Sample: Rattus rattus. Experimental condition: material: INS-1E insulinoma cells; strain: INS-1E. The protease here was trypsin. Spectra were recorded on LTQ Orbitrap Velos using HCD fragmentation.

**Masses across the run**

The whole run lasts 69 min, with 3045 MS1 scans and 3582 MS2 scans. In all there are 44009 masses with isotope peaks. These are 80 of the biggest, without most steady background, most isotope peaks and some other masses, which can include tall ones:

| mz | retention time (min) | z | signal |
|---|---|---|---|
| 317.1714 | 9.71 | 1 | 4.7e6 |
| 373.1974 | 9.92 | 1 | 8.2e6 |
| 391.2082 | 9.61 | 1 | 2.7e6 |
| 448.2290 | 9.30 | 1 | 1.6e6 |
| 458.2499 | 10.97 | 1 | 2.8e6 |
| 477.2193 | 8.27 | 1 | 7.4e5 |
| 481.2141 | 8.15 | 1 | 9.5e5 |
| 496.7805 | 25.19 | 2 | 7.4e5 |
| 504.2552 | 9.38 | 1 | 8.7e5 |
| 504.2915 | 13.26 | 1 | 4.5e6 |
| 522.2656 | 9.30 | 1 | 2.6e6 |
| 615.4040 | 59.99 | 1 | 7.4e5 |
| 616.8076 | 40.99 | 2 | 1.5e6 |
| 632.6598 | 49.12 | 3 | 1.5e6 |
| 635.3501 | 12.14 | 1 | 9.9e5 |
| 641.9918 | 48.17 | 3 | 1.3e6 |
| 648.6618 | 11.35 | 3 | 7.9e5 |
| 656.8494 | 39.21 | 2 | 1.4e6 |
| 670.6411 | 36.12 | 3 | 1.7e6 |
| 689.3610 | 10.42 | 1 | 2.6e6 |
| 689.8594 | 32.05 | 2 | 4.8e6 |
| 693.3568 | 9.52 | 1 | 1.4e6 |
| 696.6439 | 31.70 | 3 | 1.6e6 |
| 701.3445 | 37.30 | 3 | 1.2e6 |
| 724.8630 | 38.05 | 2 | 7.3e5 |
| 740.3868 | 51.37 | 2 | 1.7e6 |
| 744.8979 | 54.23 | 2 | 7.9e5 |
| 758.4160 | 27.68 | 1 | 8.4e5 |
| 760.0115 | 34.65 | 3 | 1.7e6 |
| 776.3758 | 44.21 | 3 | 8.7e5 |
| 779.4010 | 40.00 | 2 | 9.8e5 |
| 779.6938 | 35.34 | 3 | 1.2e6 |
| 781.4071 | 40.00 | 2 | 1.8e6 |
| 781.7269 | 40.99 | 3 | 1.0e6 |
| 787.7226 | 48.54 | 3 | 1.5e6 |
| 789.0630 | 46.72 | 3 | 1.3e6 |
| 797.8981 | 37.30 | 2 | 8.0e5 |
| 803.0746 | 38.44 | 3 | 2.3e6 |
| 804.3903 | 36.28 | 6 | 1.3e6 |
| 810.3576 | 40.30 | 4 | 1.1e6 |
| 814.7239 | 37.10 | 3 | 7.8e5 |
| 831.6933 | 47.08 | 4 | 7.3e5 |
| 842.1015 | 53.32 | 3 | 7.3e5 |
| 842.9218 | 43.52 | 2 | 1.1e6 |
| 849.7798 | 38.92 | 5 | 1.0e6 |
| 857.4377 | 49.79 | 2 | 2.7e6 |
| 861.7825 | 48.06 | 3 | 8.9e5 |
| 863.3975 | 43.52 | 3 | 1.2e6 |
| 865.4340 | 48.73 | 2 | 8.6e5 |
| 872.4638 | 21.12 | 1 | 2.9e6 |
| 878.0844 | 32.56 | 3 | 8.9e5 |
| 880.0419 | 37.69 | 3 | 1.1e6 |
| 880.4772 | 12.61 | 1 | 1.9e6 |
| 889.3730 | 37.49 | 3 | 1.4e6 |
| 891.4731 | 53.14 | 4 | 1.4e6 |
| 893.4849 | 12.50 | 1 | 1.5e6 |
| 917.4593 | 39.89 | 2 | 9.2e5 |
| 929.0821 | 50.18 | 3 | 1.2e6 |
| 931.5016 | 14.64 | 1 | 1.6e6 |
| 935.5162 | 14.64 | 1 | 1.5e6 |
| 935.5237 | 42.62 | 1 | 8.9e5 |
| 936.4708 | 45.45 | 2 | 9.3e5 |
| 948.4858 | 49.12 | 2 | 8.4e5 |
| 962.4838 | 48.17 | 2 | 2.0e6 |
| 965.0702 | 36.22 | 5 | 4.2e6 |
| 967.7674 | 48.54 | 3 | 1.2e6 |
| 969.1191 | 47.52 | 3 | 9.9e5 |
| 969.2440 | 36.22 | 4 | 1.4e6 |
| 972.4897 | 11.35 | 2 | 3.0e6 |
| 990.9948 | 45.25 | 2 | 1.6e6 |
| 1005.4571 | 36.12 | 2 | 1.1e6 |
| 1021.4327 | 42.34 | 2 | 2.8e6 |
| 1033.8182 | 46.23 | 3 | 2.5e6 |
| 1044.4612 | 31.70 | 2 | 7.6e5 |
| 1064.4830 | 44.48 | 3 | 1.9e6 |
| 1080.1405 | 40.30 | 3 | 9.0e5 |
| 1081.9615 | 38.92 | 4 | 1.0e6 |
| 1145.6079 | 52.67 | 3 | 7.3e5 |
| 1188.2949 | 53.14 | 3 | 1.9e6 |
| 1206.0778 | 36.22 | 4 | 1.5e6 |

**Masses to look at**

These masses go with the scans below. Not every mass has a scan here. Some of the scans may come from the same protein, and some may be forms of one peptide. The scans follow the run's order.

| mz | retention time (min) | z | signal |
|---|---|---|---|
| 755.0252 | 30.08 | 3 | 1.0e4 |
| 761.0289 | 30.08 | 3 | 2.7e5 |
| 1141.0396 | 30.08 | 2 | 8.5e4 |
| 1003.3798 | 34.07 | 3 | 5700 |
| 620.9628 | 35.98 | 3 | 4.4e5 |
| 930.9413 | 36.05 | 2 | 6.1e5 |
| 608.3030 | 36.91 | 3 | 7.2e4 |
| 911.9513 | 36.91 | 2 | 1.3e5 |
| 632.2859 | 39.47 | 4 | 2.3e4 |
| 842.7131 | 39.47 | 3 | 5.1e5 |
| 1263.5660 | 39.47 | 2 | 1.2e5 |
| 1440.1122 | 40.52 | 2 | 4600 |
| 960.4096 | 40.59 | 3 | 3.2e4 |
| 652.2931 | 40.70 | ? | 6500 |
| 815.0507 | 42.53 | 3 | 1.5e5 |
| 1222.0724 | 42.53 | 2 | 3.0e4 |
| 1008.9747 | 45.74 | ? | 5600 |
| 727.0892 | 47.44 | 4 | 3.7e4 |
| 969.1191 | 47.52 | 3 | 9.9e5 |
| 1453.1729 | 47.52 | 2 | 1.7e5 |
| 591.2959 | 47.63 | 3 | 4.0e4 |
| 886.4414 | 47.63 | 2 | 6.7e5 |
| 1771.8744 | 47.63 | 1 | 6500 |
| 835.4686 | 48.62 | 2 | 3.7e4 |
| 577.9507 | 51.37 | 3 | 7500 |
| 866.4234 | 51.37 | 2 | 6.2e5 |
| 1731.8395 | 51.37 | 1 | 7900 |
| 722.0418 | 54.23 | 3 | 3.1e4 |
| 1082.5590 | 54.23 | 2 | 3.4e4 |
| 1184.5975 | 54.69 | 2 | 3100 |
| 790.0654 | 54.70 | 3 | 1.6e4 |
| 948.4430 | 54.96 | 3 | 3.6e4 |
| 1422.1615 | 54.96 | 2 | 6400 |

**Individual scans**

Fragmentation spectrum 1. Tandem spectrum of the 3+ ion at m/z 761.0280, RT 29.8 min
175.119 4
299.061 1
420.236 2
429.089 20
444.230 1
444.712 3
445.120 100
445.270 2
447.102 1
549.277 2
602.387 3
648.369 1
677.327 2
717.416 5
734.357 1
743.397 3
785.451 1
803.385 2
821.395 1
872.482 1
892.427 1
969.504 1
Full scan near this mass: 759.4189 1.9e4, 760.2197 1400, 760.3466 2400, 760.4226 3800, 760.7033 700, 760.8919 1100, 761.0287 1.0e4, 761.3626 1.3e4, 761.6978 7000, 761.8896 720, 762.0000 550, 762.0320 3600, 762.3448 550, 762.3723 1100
Likeliest peptide: (+304.21)-DEQGSAADSEDSPTIEAVR (90%)
Source protein: Delta-aminolevulinic acid dehydratase (Alad, P06214, Rattus norvegicus)
Peak labels:
175.119 4 y1
299.061 1 ?
420.236 2 b1
429.089 20 ?
444.230 1 ?
444.712 3 ?
445.120 100 ?
445.270 2 ?
447.102 1 ?
549.277 2 b2
602.387 3 ?
648.369 1 ?
677.327 2 b3
717.416 5 ?
734.357 1 b4
743.397 3 ?
785.451 1 y7
803.385 2 b5-H2O
821.395 1 b5
872.482 1 y8
892.427 1 b6
969.504 1 y9-H2O

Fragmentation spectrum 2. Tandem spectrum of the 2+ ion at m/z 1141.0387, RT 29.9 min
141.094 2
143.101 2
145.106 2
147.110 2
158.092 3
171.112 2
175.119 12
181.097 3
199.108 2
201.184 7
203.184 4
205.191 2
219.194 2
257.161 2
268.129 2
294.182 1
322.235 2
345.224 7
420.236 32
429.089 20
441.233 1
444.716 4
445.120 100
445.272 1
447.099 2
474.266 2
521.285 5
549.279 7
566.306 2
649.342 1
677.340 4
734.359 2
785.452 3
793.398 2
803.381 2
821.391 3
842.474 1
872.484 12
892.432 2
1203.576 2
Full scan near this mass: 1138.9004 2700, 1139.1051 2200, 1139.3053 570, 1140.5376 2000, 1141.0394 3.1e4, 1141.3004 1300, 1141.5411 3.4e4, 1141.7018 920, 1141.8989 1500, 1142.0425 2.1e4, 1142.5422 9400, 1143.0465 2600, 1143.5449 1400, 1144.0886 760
The same neutral mass as scan 1, in a different charge state and at about the same time. Recurring here: scan 1's b2, b3, b4, b5, b6, y1, y7 and y8.
Likeliest peptide: (+304.21)-DEQGSAADSEDSPTIEAVR (99%)
Source protein: Delta-aminolevulinic acid dehydratase (Alad, P06214, Rattus norvegicus)
Peak labels:
141.094 2 ?
143.101 2 ?
145.106 2 ?
147.110 2 ?
158.092 3 y1-NH3
171.112 2 ?
175.119 12 y1
181.097 3 ?
199.108 2 ?
201.184 7 ?
203.184 4 ?
205.191 2 ?
219.194 2 ?
257.161 2 y2-NH3
268.129 2 ?
294.182 1 ?
322.235 2 ?
345.224 7 y3
420.236 32 b1
429.089 20 ?
441.233 1 internal PTIE
444.716 4 ?
445.120 100 ?
445.272 1 ?
447.099 2 ?
474.266 2 y4
521.285 5 a2
549.279 7 b2
566.306 2 ?
649.342 1 a3
677.340 4 b3
734.359 2 b4
785.452 3 y7
793.398 2 a5
803.381 2 b5-H2O
821.391 3 b5
842.474 1 ?
872.484 12 y8
892.432 2 b6
1203.576 2 y11

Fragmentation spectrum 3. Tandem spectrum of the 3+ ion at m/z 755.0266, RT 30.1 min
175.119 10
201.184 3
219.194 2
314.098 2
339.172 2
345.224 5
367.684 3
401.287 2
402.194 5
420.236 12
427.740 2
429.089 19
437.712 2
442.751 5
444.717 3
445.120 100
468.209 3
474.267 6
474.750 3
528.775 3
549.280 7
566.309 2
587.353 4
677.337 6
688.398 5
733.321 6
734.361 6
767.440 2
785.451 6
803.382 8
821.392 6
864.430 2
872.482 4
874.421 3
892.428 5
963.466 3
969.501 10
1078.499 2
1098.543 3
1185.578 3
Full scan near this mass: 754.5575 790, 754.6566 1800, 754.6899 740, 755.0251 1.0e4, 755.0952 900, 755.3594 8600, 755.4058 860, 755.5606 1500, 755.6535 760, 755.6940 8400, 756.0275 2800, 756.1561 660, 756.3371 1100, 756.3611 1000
Relative to scan 1, this peptide measures about 18.00 Da lighter. The peaks in common include scan 1's b2, b3, b4, b5, b6, y1, y7 and y8.
Likeliest peptide: (+304.21)-DEQGSAADSED(-18.01)SPTIEAVR (65%) or (+304.21)-DEQGSAADSEDS(-18.01)PTIEAVR (10%) or (+304.21)-DEQGSAADSE(-18.01)DSPTIEAVR (5%)
Same sequence; the site is what is uncertain.
Source protein: Delta-aminolevulinic acid dehydratase (Alad, P06214, Rattus norvegicus)
Peak labels, taking the likeliest candidate:
175.119 10 y1
201.184 3 ?
219.194 2 ?
314.098 2 internal SED(-18.01)
339.172 2 ?
345.224 5 y3
367.684 3 ?
401.287 2 ?
402.194 5 ?
420.236 12 b1
427.740 2 y8-H2O++
429.089 19 ?
437.712 2 ?
442.751 5 ?
444.717 3 ?
445.120 100 ?
468.209 3 ?
474.267 6 y4
474.750 3 ?
528.775 3 ?
549.280 7 b2
566.309 2 ?
587.353 4 y5
677.337 6 b3
688.398 5 y6
733.321 6 ?
734.361 6 b4
767.440 2 y7-H2O
785.451 6 y7
803.382 8 b5-H2O
821.392 6 b5
864.430 2 a6
872.482 4 y8
874.421 3 b6-H2O
892.428 5 b6
963.466 3 b7
969.501 10 y9
1078.499 2 b8
1098.543 3 y10
1185.578 3 y11

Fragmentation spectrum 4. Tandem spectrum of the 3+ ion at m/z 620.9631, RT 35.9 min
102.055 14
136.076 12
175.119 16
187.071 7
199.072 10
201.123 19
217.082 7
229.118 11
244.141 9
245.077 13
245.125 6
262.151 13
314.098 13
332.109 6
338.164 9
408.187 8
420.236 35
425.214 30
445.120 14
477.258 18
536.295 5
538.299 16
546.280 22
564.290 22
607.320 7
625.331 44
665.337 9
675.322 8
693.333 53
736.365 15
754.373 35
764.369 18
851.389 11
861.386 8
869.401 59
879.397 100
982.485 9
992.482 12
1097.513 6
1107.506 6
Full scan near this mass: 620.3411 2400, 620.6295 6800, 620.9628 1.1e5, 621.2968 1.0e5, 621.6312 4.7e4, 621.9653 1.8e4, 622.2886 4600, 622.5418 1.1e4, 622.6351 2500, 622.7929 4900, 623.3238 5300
Likeliest peptide: (+304.21)-N(+0.98)GSEADIDESLYSR (99%)
Source protein: Ubiquitin-like modifier-activating enzyme 1 (Uba1, Q5U300, Rattus norvegicus)
Peak labels:
102.055 14 immonium E
136.076 12 immonium Y
175.119 16 y1
187.071 7 internal AD
199.072 10 internal SE-H2O
201.123 19 internal SL
217.082 7 internal SE
229.118 11 internal DI
244.141 9 y2-H2O
245.077 13 internal DE
245.125 6 y2-NH3
262.151 13 y2
314.098 13 internal DES-H2O
332.109 6 internal DES
338.164 9 ?
408.187 8 y3-NH3
420.236 35 b1
425.214 30 y3
445.120 14 ?
477.258 18 b2
536.295 5 a3
538.299 16 y4
546.280 22 b3-H2O
564.290 22 b3
607.320 7 y5-H2O
625.331 44 y5
665.337 9 a4
675.322 8 b4-H2O
693.333 53 b4
736.365 15 y6-H2O
754.373 35 y6
764.369 18 b5
851.389 11 y7-H2O
861.386 8 b6-H2O
869.401 59 y7
879.397 100 b6
982.485 9 y8
992.482 12 b7
1097.513 6 y9
1107.506 6 b8

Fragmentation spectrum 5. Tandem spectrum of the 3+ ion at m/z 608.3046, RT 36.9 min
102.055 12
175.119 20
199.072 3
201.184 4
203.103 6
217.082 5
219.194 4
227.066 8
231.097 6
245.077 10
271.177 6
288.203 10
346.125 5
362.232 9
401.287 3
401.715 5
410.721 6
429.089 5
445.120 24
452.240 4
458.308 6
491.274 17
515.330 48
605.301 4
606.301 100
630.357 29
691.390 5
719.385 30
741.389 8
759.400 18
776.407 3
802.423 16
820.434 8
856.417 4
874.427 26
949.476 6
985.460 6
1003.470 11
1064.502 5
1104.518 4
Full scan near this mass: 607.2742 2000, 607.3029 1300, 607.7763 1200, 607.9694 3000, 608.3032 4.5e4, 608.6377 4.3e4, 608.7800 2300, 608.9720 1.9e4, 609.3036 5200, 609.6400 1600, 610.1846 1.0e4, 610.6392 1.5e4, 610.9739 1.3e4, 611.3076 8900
Likeliest peptide: (+304.21)-GEDLTEDEDGGIIR (99%)
Source protein: Peptidyl-prolyl cis-trans isomerase FKBP4 (Fkbp4, Q9QVC8, Rattus norvegicus)
Peak labels:
102.055 12 immonium E
175.119 20 y1
199.072 3 ?
201.184 4 ?
203.103 6 internal TE-CO
217.082 5 internal ED-CO
219.194 4 ?
227.066 8 internal ED-H2O
231.097 6 internal TE
245.077 10 internal ED
271.177 6 y2-NH3
288.203 10 y2
346.125 5 internal TED
362.232 9 b1
401.287 3 y3
401.715 5 ?
410.721 6 ?
429.089 5 ?
445.120 24 ?
452.240 4 ?
458.308 6 y4
491.274 17 b2
515.330 48 y5
605.301 4 ?
606.301 100 b3
630.357 29 y6
691.390 5 a4
719.385 30 b4
741.389 8 y7-H2O
759.400 18 y7
776.407 3 ?
802.423 16 b5-H2O
820.434 8 b5
856.417 4 y8-H2O
874.427 26 y8
949.476 6 b6
985.460 6 y9-H2O
1003.470 11 y9
1064.502 5 b7
1104.518 4 y10

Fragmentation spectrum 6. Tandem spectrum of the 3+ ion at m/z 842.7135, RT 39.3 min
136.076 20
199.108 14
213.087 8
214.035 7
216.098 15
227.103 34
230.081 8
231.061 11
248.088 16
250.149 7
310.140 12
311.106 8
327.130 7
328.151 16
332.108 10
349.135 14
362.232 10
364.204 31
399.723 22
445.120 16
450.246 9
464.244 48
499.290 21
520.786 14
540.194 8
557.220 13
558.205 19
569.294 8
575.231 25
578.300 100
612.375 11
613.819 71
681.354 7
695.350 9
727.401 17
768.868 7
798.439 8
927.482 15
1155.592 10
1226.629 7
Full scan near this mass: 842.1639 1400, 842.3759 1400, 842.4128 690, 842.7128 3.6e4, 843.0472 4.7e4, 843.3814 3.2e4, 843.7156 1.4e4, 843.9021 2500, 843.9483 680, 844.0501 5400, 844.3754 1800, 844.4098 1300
Likeliest peptide: (+304.21)-GHLDAELDAYM(+15.99)AQTDPETND (99%)
Source protein: Chromatin target of PRMT1 protein (Chtop, Q498T2, Rattus norvegicus)
Peak labels:
136.076 20 immonium Y
199.108 14 internal PE-CO
213.087 8 internal DP
214.035 7 ?
216.098 15 internal TN
227.103 34 internal PE
230.081 8 y2-H2O
231.061 11 y2-NH3
248.088 16 y2
250.149 7 b2++
310.140 12 internal PET-H2O
311.106 8 internal YM(+15.99)
327.130 7 ?
328.151 16 internal PET
332.108 10 y3-NH3
349.135 14 y3
362.232 10 b1
364.204 31 b4++
399.723 22 b5++
445.120 16 ?
450.246 9 ?
464.244 48 b6++
499.290 21 b2
520.786 14 b7++
540.194 8 ?
557.220 13 y5-H2O
558.205 19 y5-NH3
569.294 8 b8-H2O++
575.231 25 y5
578.300 100 b8++
612.375 11 b3
613.819 71 b9++
681.354 7 ?
695.350 9 b10++
727.401 17 b4
768.868 7 b11++
798.439 8 b5
927.482 15 b6
1155.592 10 b8
1226.629 7 b9

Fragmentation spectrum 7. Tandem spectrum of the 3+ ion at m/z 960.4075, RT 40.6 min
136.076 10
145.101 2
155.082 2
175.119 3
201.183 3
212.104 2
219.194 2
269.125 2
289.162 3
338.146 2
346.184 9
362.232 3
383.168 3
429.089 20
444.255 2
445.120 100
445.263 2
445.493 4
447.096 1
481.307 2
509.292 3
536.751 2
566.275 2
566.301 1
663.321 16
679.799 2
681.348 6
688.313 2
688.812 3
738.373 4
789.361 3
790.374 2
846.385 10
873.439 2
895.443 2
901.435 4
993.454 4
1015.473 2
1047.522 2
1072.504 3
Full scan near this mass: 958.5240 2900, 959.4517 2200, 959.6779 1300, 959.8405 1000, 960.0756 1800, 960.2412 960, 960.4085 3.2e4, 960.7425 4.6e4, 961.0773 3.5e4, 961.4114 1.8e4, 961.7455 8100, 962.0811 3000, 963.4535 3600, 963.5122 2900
Likeliest peptide: (+304.21)-GFGDGYNGYGGGPGGGNFGGS(+79.97)PGYGGGR (95%)
Source protein: Heterogeneous nuclear ribonucleoproteins A2/B1 (Hnrnpa2b1, A7VJC2, Rattus norvegicus)
Peak labels:
136.076 10 immonium Y
145.101 2 ?
155.082 2 ?
175.119 3 y1
201.183 3 ?
212.104 2 internal GGP
219.194 2 ?
269.125 2 internal GGGP
289.162 3 y3
338.146 2 ?
346.184 9 y4
362.232 3 b1
383.168 3 internal PGGGN
429.089 20 ?
444.255 2 ?
445.120 100 ?
445.263 2 ?
445.493 4 ?
447.096 1 ?
481.307 2 a2
509.292 3 ?
536.751 2 ?
566.275 2 y6
566.301 1 ?
663.321 16 y7
679.799 2 ?
681.348 6 b4
688.313 2 y16-H3PO4++
688.812 3 ?
738.373 4 b5
789.361 3 y9-H3PO4
790.374 2 y9-H3PO4 isotope
846.385 10 y10-H3PO4
873.439 2 a6
895.443 2 ?
901.435 4 b6
993.454 4 y11-H3PO4
1015.473 2 b7
1047.522 2 ?
1072.504 3 b8

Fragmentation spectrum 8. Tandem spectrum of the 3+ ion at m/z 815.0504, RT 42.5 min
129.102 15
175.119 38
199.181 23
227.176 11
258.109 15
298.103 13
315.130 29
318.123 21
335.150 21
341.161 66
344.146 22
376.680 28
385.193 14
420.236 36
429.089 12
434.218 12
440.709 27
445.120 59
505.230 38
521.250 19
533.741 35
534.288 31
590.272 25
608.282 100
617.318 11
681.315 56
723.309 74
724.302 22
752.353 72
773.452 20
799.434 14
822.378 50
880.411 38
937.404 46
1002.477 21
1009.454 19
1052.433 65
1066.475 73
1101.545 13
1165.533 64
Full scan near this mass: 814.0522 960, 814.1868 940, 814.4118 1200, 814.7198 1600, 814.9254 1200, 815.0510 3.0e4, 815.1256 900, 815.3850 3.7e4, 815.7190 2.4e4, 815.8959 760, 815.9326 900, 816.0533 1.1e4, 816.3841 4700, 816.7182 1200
Likeliest peptide: (+304.21)-DNM(+15.99)AQEGVILDDVDSSVC(+57.02)R (99%)
Source protein: N-terminal Xaa-Pro-Lys N-methyltransferase 1 (Ntmt1, Q5BJX0, Rattus norvegicus)
Peak labels:
129.102 15 ?
175.119 38 y1
199.181 23 internal IL-CO
227.176 11 internal IL
258.109 15 internal QE
298.103 13 ?
315.130 29 internal QEG
318.123 21 y2-NH3
335.150 21 y2
341.161 66 ?
344.146 22 internal LDD
376.680 28 ?
385.193 14 ?
420.236 36 b1
429.089 12 ?
434.218 12 y3
440.709 27 ?
445.120 59 ?
505.230 38 ?
521.250 19 y4
533.741 35 ?
534.288 31 b2
590.272 25 y5-H2O
608.282 100 y5
617.318 11 b3-CH4SO
681.315 56 b3
723.309 74 y6
724.302 22 y6 isotope
752.353 72 b4
773.452 20 ?
799.434 14 ?
822.378 50 y7
880.411 38 b5
937.404 46 y8
1002.477 21 b7-CH4SO
1009.454 19 b6
1052.433 65 y9
1066.475 73 b7
1101.545 13 b8-CH4SO
1165.533 64 b8

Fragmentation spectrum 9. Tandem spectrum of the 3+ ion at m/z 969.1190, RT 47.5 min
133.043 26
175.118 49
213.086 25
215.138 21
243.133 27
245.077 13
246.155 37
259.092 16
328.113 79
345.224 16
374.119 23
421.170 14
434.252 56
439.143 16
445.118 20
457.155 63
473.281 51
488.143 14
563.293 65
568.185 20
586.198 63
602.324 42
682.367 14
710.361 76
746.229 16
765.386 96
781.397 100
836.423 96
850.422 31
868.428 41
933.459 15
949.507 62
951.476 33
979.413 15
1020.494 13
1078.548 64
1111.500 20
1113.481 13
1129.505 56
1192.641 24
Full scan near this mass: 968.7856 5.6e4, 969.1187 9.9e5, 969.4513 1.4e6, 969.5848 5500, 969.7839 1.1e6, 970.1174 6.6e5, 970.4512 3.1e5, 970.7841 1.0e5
Likeliest peptide: (+304.21)-EEFASTC(+57.02)PDDEEIELAYEQVAR (99%)
Source protein: Chloride intracellular channel protein 1 (Clic1, Q6MG61, Rattus norvegicus)
Peak labels:
133.043 26 immonium C(cam)
175.118 49 y1
213.086 25 internal PD
215.138 21 internal EI-CO
243.133 27 internal EI
245.077 13 internal DE
246.155 37 y2
259.092 16 internal EE
328.113 79 internal PDD
345.224 16 y3
374.119 23 internal DEE
421.170 14 internal YEQ
434.252 56 b1
439.143 16 ?
445.118 20 ?
457.155 63 internal PDDE
473.281 51 y4
488.143 14 internal C(+57.02)PDD
563.293 65 b2
568.185 20 ?
586.198 63 internal PDDEE
602.324 42 y5
682.367 14 a3
710.361 76 b3
746.229 16 ?
765.386 96 y6
781.397 100 b4
836.423 96 y7
850.422 31 b5-H2O
868.428 41 b5
933.459 15 ?
949.507 62 y8
951.476 33 b6-H2O
979.413 15 ?
1020.494 13 ?
1078.548 64 y9
1111.500 20 b7-H2O
1113.481 13 ?
1129.505 56 b7
1192.641 24 ?

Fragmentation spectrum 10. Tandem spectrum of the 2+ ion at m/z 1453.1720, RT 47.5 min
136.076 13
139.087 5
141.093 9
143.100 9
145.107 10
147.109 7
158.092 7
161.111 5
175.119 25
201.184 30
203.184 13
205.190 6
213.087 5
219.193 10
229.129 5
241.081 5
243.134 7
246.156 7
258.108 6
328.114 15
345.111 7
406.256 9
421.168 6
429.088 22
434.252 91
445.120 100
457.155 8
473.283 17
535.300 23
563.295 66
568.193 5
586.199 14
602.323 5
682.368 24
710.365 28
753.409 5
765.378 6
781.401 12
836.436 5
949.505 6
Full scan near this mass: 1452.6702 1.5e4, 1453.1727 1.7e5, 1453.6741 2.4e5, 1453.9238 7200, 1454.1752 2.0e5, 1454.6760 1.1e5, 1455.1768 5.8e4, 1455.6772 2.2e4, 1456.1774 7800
Same neutral mass as scan 9, in a different charge state and at about the same time. Shared peaks include that scan's b4, y1, y2, y4, y5, y6, y7 and y8.
Likeliest peptide: (+304.21)-EEFASTC(+57.02)PDDEEIELAYEQVAR (99%)
Source protein: Chloride intracellular channel protein 1 (Clic1, Q6MG61, Rattus norvegicus)
Peak labels:
136.076 13 immonium Y
139.087 5 ?
141.093 9 ?
143.100 9 ?
145.107 10 ?
147.109 7 ?
158.092 7 y1-NH3
161.111 5 ?
175.119 25 y1
201.184 30 ?
203.184 13 ?
205.190 6 ?
213.087 5 internal PD
219.193 10 ?
229.129 5 y2-NH3
241.081 5 ?
243.134 7 internal EI
246.156 7 y2
258.108 6 internal EQ
328.114 15 internal PDD
345.111 7 ?
406.256 9 a1
421.168 6 internal YEQ
429.088 22 ?
434.252 91 b1
445.120 100 ?
457.155 8 internal PDDE
473.283 17 y4
535.300 23 a2
563.295 66 b2
568.193 5 ?
586.199 14 internal PDDEE
602.323 5 y5
682.368 24 a3
710.365 28 b3
753.409 5 a4
765.378 6 y6
781.401 12 b4
836.436 5 y7
949.505 6 y8

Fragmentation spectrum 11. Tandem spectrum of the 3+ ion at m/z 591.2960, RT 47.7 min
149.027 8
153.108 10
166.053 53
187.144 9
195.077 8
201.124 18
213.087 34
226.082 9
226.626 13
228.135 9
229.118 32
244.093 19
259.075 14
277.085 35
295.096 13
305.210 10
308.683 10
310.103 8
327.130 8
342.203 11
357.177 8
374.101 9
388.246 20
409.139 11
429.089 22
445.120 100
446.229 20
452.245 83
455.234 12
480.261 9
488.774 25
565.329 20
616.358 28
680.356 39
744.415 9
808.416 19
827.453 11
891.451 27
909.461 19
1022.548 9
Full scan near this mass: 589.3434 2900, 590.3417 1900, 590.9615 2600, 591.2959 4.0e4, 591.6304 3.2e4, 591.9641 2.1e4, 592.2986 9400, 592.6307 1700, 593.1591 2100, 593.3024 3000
Likeliest peptide: (+304.21)-M(+15.99)LDQTLLDLNEM(+15.99) (99%)
Source protein: Tropomyosin alpha-3 chain (Tpm3, Q63610, Rattus norvegicus)
Peak labels:
149.027 8 ?
153.108 10 ?
166.053 53 y1
187.144 9 ?
195.077 8 ?
201.124 18 ?
213.087 34 ?
226.082 9 ?
226.626 13 ?
228.135 9 ?
229.118 32 ?
244.093 19 ?
259.075 14 ?
277.085 35 y2-H2O
295.096 13 y2
305.210 10 intact tag
308.683 10 ?
310.103 8 ?
327.130 8 ?
342.203 11 internal LLD
357.177 8 internal LDQ
374.101 9 ?
388.246 20 ?
409.139 11 y3
429.089 22 ?
445.120 100 ?
446.229 20 ?
452.245 83 b1
455.234 12 ?
480.261 9 ?
488.774 25 ?
565.329 20 b2
616.358 28 b3-CH4SO
680.356 39 b3
744.415 9 b4-CH4SO
808.416 19 b4
827.453 11 ?
891.451 27 b5-H2O
909.461 19 b5
1022.548 9 b6

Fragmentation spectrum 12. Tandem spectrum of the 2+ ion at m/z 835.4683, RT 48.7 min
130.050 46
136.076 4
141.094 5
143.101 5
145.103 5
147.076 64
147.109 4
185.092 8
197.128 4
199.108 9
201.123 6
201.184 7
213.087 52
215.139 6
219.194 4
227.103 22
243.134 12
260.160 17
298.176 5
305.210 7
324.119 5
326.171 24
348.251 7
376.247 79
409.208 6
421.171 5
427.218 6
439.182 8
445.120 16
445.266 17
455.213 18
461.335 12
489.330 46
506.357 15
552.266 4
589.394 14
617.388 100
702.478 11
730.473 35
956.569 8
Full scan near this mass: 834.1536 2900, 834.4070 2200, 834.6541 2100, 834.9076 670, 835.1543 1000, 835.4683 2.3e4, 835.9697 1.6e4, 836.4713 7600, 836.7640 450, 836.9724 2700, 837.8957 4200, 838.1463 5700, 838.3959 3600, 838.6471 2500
Likeliest peptide: (+304.21)-ALQLPEPDLEIQ (99%)
Source protein: Transmembrane protein 126A (Tmem126a, Q5HZA9, Rattus norvegicus)
Peak labels:
130.050 46 y1-NH3
136.076 4 ?
141.094 5 ?
143.101 5 ?
145.103 5 ?
147.076 64 y1
147.109 4 ?
185.092 8 internal PD-CO
197.128 4 ?
199.108 9 internal PE-CO
201.123 6 ?
201.184 7 ?
213.087 52 internal PD
215.139 6 ?
219.194 4 ?
227.103 22 internal PE
243.134 12 y2-NH3
260.160 17 y2
298.176 5 ?
305.210 7 intact tag
324.119 5 ?
326.171 24 internal PDL
348.251 7 a1
376.247 79 b1
409.208 6 ?
421.171 5 ?
427.218 6 ?
439.182 8 internal PEPD
445.120 16 ?
445.266 17 ?
455.213 18 internal EPDL
461.335 12 a2
489.330 46 b2
506.357 15 ?
552.266 4 internal PEPDL
589.394 14 a3
617.388 100 b3
702.478 11 a4
730.473 35 b4
956.569 8 b6

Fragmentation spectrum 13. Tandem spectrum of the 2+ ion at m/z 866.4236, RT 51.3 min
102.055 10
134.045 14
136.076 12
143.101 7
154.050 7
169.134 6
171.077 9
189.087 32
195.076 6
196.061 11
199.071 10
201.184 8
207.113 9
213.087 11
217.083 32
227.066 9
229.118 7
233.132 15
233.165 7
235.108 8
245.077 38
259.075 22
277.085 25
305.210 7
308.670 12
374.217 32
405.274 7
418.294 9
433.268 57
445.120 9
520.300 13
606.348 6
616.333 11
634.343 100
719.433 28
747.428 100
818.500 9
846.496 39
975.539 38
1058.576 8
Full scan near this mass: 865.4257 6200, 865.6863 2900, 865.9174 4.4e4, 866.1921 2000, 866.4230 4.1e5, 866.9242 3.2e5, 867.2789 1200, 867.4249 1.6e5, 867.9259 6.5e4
Likeliest peptide: (+304.21)-QSNLVEM(+15.99)IFSED (99%)
Source protein: Thioredoxin domain-containing protein 17 (Txndc17, B0K010, Rattus norvegicus)
Peak labels:
102.055 10 immonium E
134.045 14 y1
136.076 12 ?
143.101 7 ?
154.050 7 ?
169.134 6 ?
171.077 9 ?
189.087 32 internal SE-CO
195.076 6 ?
196.061 11 ?
199.071 10 internal SE-H2O
201.184 8 ?
207.113 9 internal FS-CO
213.087 11 ?
217.083 32 internal SE
227.066 9 ?
229.118 7 internal VE
233.132 15 ?
233.165 7 ?
235.108 8 internal FS
245.077 38 y2-H2O
259.075 22 internal EM(+15.99)-H2O
277.085 25 internal EM(+15.99)
305.210 7 intact tag
308.670 12 ?
374.217 32 ?
405.274 7 a1
418.294 9 ?
433.268 57 b1
445.120 9 ?
520.300 13 b2
606.348 6 a3
616.333 11 b3-H2O
634.343 100 b3
719.433 28 a4
747.428 100 b4
818.500 9 a5
846.496 39 b5
975.539 38 b6
1058.576 8 b7-CH4SO

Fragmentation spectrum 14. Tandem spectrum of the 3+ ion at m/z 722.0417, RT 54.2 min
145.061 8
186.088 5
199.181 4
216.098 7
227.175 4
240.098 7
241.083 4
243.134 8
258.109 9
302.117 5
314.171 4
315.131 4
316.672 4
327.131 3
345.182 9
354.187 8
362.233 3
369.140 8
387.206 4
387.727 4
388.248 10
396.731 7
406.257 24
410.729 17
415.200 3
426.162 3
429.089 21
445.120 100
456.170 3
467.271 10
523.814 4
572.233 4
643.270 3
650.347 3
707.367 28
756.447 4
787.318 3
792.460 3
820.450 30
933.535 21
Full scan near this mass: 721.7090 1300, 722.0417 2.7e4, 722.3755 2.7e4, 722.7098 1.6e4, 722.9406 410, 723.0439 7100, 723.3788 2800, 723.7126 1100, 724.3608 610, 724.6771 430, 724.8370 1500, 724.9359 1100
Likeliest peptide: (+304.21)-TPM(+15.99)GLLLEALGQEQEAGS (90%)
Source protein: PRA1 family protein (Praf2, A0A0G2JTX2, Rattus norvegicus)
Peak labels:
145.061 8 y2-H2O
186.088 5 ?
199.181 4 ?
216.098 7 y3-H2O
227.175 4 ?
240.098 7 internal EAG-H2O
241.083 4 ?
243.134 8 ?
258.109 9 internal EAG
302.117 5 internal PM(+15.99)G
314.171 4 internal LEA
315.131 4 internal GQE
316.672 4 ?
327.131 3 ?
345.182 9 ?
354.187 8 ?
362.233 3 ?
369.140 8 ?
387.206 4 ?
387.727 4 ?
388.248 10 ?
396.731 7 ?
406.257 24 b1
410.729 17 ?
415.200 3 internal PM(+15.99)GL
426.162 3 ?
429.089 21 ?
445.120 100 ?
456.170 3 ?
467.271 10 ?
523.814 4 ?
572.233 4 ?
643.270 3 ?
650.347 3 b3
707.367 28 b4
756.447 4 b5-CH4SO
787.318 3 y8-H2O
792.460 3 a5
820.450 30 b5
933.535 21 b6

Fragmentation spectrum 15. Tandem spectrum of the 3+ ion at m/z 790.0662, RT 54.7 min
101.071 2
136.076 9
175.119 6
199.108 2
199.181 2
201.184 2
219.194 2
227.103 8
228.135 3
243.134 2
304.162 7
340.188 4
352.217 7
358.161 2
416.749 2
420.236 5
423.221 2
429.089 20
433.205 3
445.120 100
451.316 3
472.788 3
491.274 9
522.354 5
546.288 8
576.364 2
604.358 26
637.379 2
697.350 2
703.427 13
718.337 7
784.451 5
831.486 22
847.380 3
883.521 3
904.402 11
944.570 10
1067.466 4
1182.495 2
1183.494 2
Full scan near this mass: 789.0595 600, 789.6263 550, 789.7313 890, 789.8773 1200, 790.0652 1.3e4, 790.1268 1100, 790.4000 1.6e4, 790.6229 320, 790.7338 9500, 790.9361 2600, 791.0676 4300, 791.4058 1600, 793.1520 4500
Likeliest peptide: (+304.21)-DALVQLIEDYGEGDIEER (99%)
Source protein: Purine-rich element-binding protein gamma (Purg, A6IVT5, Rattus norvegicus)
Peak labels:
101.071 2 immonium Q
136.076 9 immonium Y
175.119 6 y1
199.108 2 ?
199.181 2 ?
201.184 2 ?
219.194 2 ?
227.103 8 ?
228.135 3 internal VQ
243.134 2 internal IE
304.162 7 y2
340.188 4 ?
352.217 7 ?
358.161 2 internal IED
416.749 2 ?
420.236 5 b1
423.221 2 ?
429.089 20 ?
433.205 3 y3
445.120 100 ?
451.316 3 ?
472.788 3 ?
491.274 9 b2
522.354 5 ?
546.288 8 y4
576.364 2 a3
604.358 26 b3
637.379 2 ?
697.350 2 ?
703.427 13 b4
718.337 7 y6
784.451 5 ?
831.486 22 b5
847.380 3 y7
883.521 3 ?
904.402 11 y8
944.570 10 b6
1067.466 4 y9
1182.495 2 y10
1183.494 2 y10 isotope

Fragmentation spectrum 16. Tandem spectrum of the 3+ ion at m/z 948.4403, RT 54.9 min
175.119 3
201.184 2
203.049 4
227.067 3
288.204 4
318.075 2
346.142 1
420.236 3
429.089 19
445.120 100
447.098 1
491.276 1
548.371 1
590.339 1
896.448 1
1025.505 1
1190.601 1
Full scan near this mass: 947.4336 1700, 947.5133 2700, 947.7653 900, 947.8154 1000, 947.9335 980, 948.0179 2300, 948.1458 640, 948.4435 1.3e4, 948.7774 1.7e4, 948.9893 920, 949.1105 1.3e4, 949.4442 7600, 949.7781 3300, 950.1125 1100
Likeliest peptide: (+42.01)-C(+57.02)DFTEDQTAEFK(+304.21)EAFQLFDR (90%)
Source protein: Myosin light polypeptide 6 (Myl6, Q64119, Rattus norvegicus)
Peak labels:
175.119 3 y1
201.184 2 ?
203.049 4 b1
227.067 3 ?
288.204 4 ?
318.075 2 b2
346.142 1 ?
420.236 3 ?
429.089 19 ?
445.120 100 ?
447.098 1 ?
491.276 1 ?
548.371 1 ?
590.339 1 ?
896.448 1 ?
1025.505 1 y8
1190.601 1 ?

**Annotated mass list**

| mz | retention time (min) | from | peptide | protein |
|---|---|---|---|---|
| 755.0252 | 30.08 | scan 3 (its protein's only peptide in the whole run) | (+304.21)-DEQGSAADSED(-18.01)SPTIEAVR (site uncertain) | Alad (rests on one peptide) |
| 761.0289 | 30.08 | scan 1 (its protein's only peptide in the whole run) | (+304.21)-DEQGSAADSEDSPTIEAVR | Alad (rests on one peptide) |
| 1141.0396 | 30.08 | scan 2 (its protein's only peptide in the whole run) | (+304.21)-DEQGSAADSEDSPTIEAVR | Alad (rests on one peptide) |
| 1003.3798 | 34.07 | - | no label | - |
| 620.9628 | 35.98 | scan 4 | (+304.21)-N(+0.98)GSEADIDESLYSR | Uba1 |
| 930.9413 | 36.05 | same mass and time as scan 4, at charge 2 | (+304.21)-N(+0.98)GSEADIDESLYSR | Uba1 |
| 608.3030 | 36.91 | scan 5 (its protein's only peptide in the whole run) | (+304.21)-GEDLTEDEDGGIIR | Fkbp4 (rests on one peptide) |
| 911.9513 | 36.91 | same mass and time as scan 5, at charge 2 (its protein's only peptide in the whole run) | (+304.21)-GEDLTEDEDGGIIR | Fkbp4 (rests on one peptide) |
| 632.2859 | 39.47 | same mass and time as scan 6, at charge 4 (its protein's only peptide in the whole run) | (+304.21)-GHLDAELDAYM(+15.99)AQTDPETND | Chtop (rests on one peptide) |
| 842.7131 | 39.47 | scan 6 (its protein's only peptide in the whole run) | (+304.21)-GHLDAELDAYM(+15.99)AQTDPETND | Chtop (rests on one peptide) |
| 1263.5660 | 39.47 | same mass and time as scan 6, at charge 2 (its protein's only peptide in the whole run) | (+304.21)-GHLDAELDAYM(+15.99)AQTDPETND | Chtop (rests on one peptide) |
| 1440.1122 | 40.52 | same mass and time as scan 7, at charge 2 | (+304.21)-GFGDGYNGYGGGPGGGNFGGS(+79.97)PGYGGGR | Hnrnpa2b1 |
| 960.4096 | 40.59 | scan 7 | (+304.21)-GFGDGYNGYGGGPGGGNFGGS(+79.97)PGYGGGR | Hnrnpa2b1 |
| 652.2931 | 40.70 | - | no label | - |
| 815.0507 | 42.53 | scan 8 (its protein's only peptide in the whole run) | (+304.21)-DNM(+15.99)AQEGVILDDVDSSVC(+57.02)R | Ntmt1 (rests on one peptide) |
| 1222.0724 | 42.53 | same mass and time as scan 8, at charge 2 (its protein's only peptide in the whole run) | (+304.21)-DNM(+15.99)AQEGVILDDVDSSVC(+57.02)R | Ntmt1 (rests on one peptide) |
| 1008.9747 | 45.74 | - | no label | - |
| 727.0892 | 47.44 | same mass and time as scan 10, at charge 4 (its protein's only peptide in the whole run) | (+304.21)-EEFASTC(+57.02)PDDEEIELAYEQVAR | Clic1 (rests on one peptide) |
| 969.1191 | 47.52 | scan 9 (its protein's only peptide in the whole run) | (+304.21)-EEFASTC(+57.02)PDDEEIELAYEQVAR | Clic1 (rests on one peptide) |
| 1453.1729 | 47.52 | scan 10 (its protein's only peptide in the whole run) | (+304.21)-EEFASTC(+57.02)PDDEEIELAYEQVAR | Clic1 (rests on one peptide) |
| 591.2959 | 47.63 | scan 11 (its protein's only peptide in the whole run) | (+304.21)-M(+15.99)LDQTLLDLNEM(+15.99) | Tpm3 (rests on one peptide) |
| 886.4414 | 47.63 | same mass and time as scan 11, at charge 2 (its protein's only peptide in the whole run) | (+304.21)-M(+15.99)LDQTLLDLNEM(+15.99) | Tpm3 (rests on one peptide) |
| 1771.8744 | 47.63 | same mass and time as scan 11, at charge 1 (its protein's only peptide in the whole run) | (+304.21)-M(+15.99)LDQTLLDLNEM(+15.99) | Tpm3 (rests on one peptide) |
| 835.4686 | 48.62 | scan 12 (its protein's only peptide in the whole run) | (+304.21)-ALQLPEPDLEIQ | Tmem126a (rests on one peptide) |
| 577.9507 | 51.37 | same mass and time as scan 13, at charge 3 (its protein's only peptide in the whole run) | (+304.21)-QSNLVEM(+15.99)IFSED | Txndc17 (rests on one peptide) |
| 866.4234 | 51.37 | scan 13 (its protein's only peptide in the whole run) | (+304.21)-QSNLVEM(+15.99)IFSED | Txndc17 (rests on one peptide) |
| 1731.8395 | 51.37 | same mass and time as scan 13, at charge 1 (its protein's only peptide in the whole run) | (+304.21)-QSNLVEM(+15.99)IFSED | Txndc17 (rests on one peptide) |
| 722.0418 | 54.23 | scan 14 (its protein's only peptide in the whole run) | (+304.21)-TPM(+15.99)GLLLEALGQEQEAGS | Praf2 (rests on one peptide) |
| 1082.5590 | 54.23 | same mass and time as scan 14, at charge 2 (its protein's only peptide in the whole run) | (+304.21)-TPM(+15.99)GLLLEALGQEQEAGS | Praf2 (rests on one peptide) |
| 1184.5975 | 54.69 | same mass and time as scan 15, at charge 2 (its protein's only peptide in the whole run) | (+304.21)-DALVQLIEDYGEGDIEER | Purg (rests on one peptide) |
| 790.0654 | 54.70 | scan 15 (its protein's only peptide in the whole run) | (+304.21)-DALVQLIEDYGEGDIEER | Purg (rests on one peptide) |
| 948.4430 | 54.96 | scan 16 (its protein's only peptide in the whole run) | (+42.01)-C(+57.02)DFTEDQTAEFK(+304.21)EAFQLFDR | Myl6 (rests on one peptide) |
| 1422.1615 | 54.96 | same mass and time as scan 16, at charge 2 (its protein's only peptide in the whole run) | (+42.01)-C(+57.02)DFTEDQTAEFK(+304.21)EAFQLFDR | Myl6 (rests on one peptide) |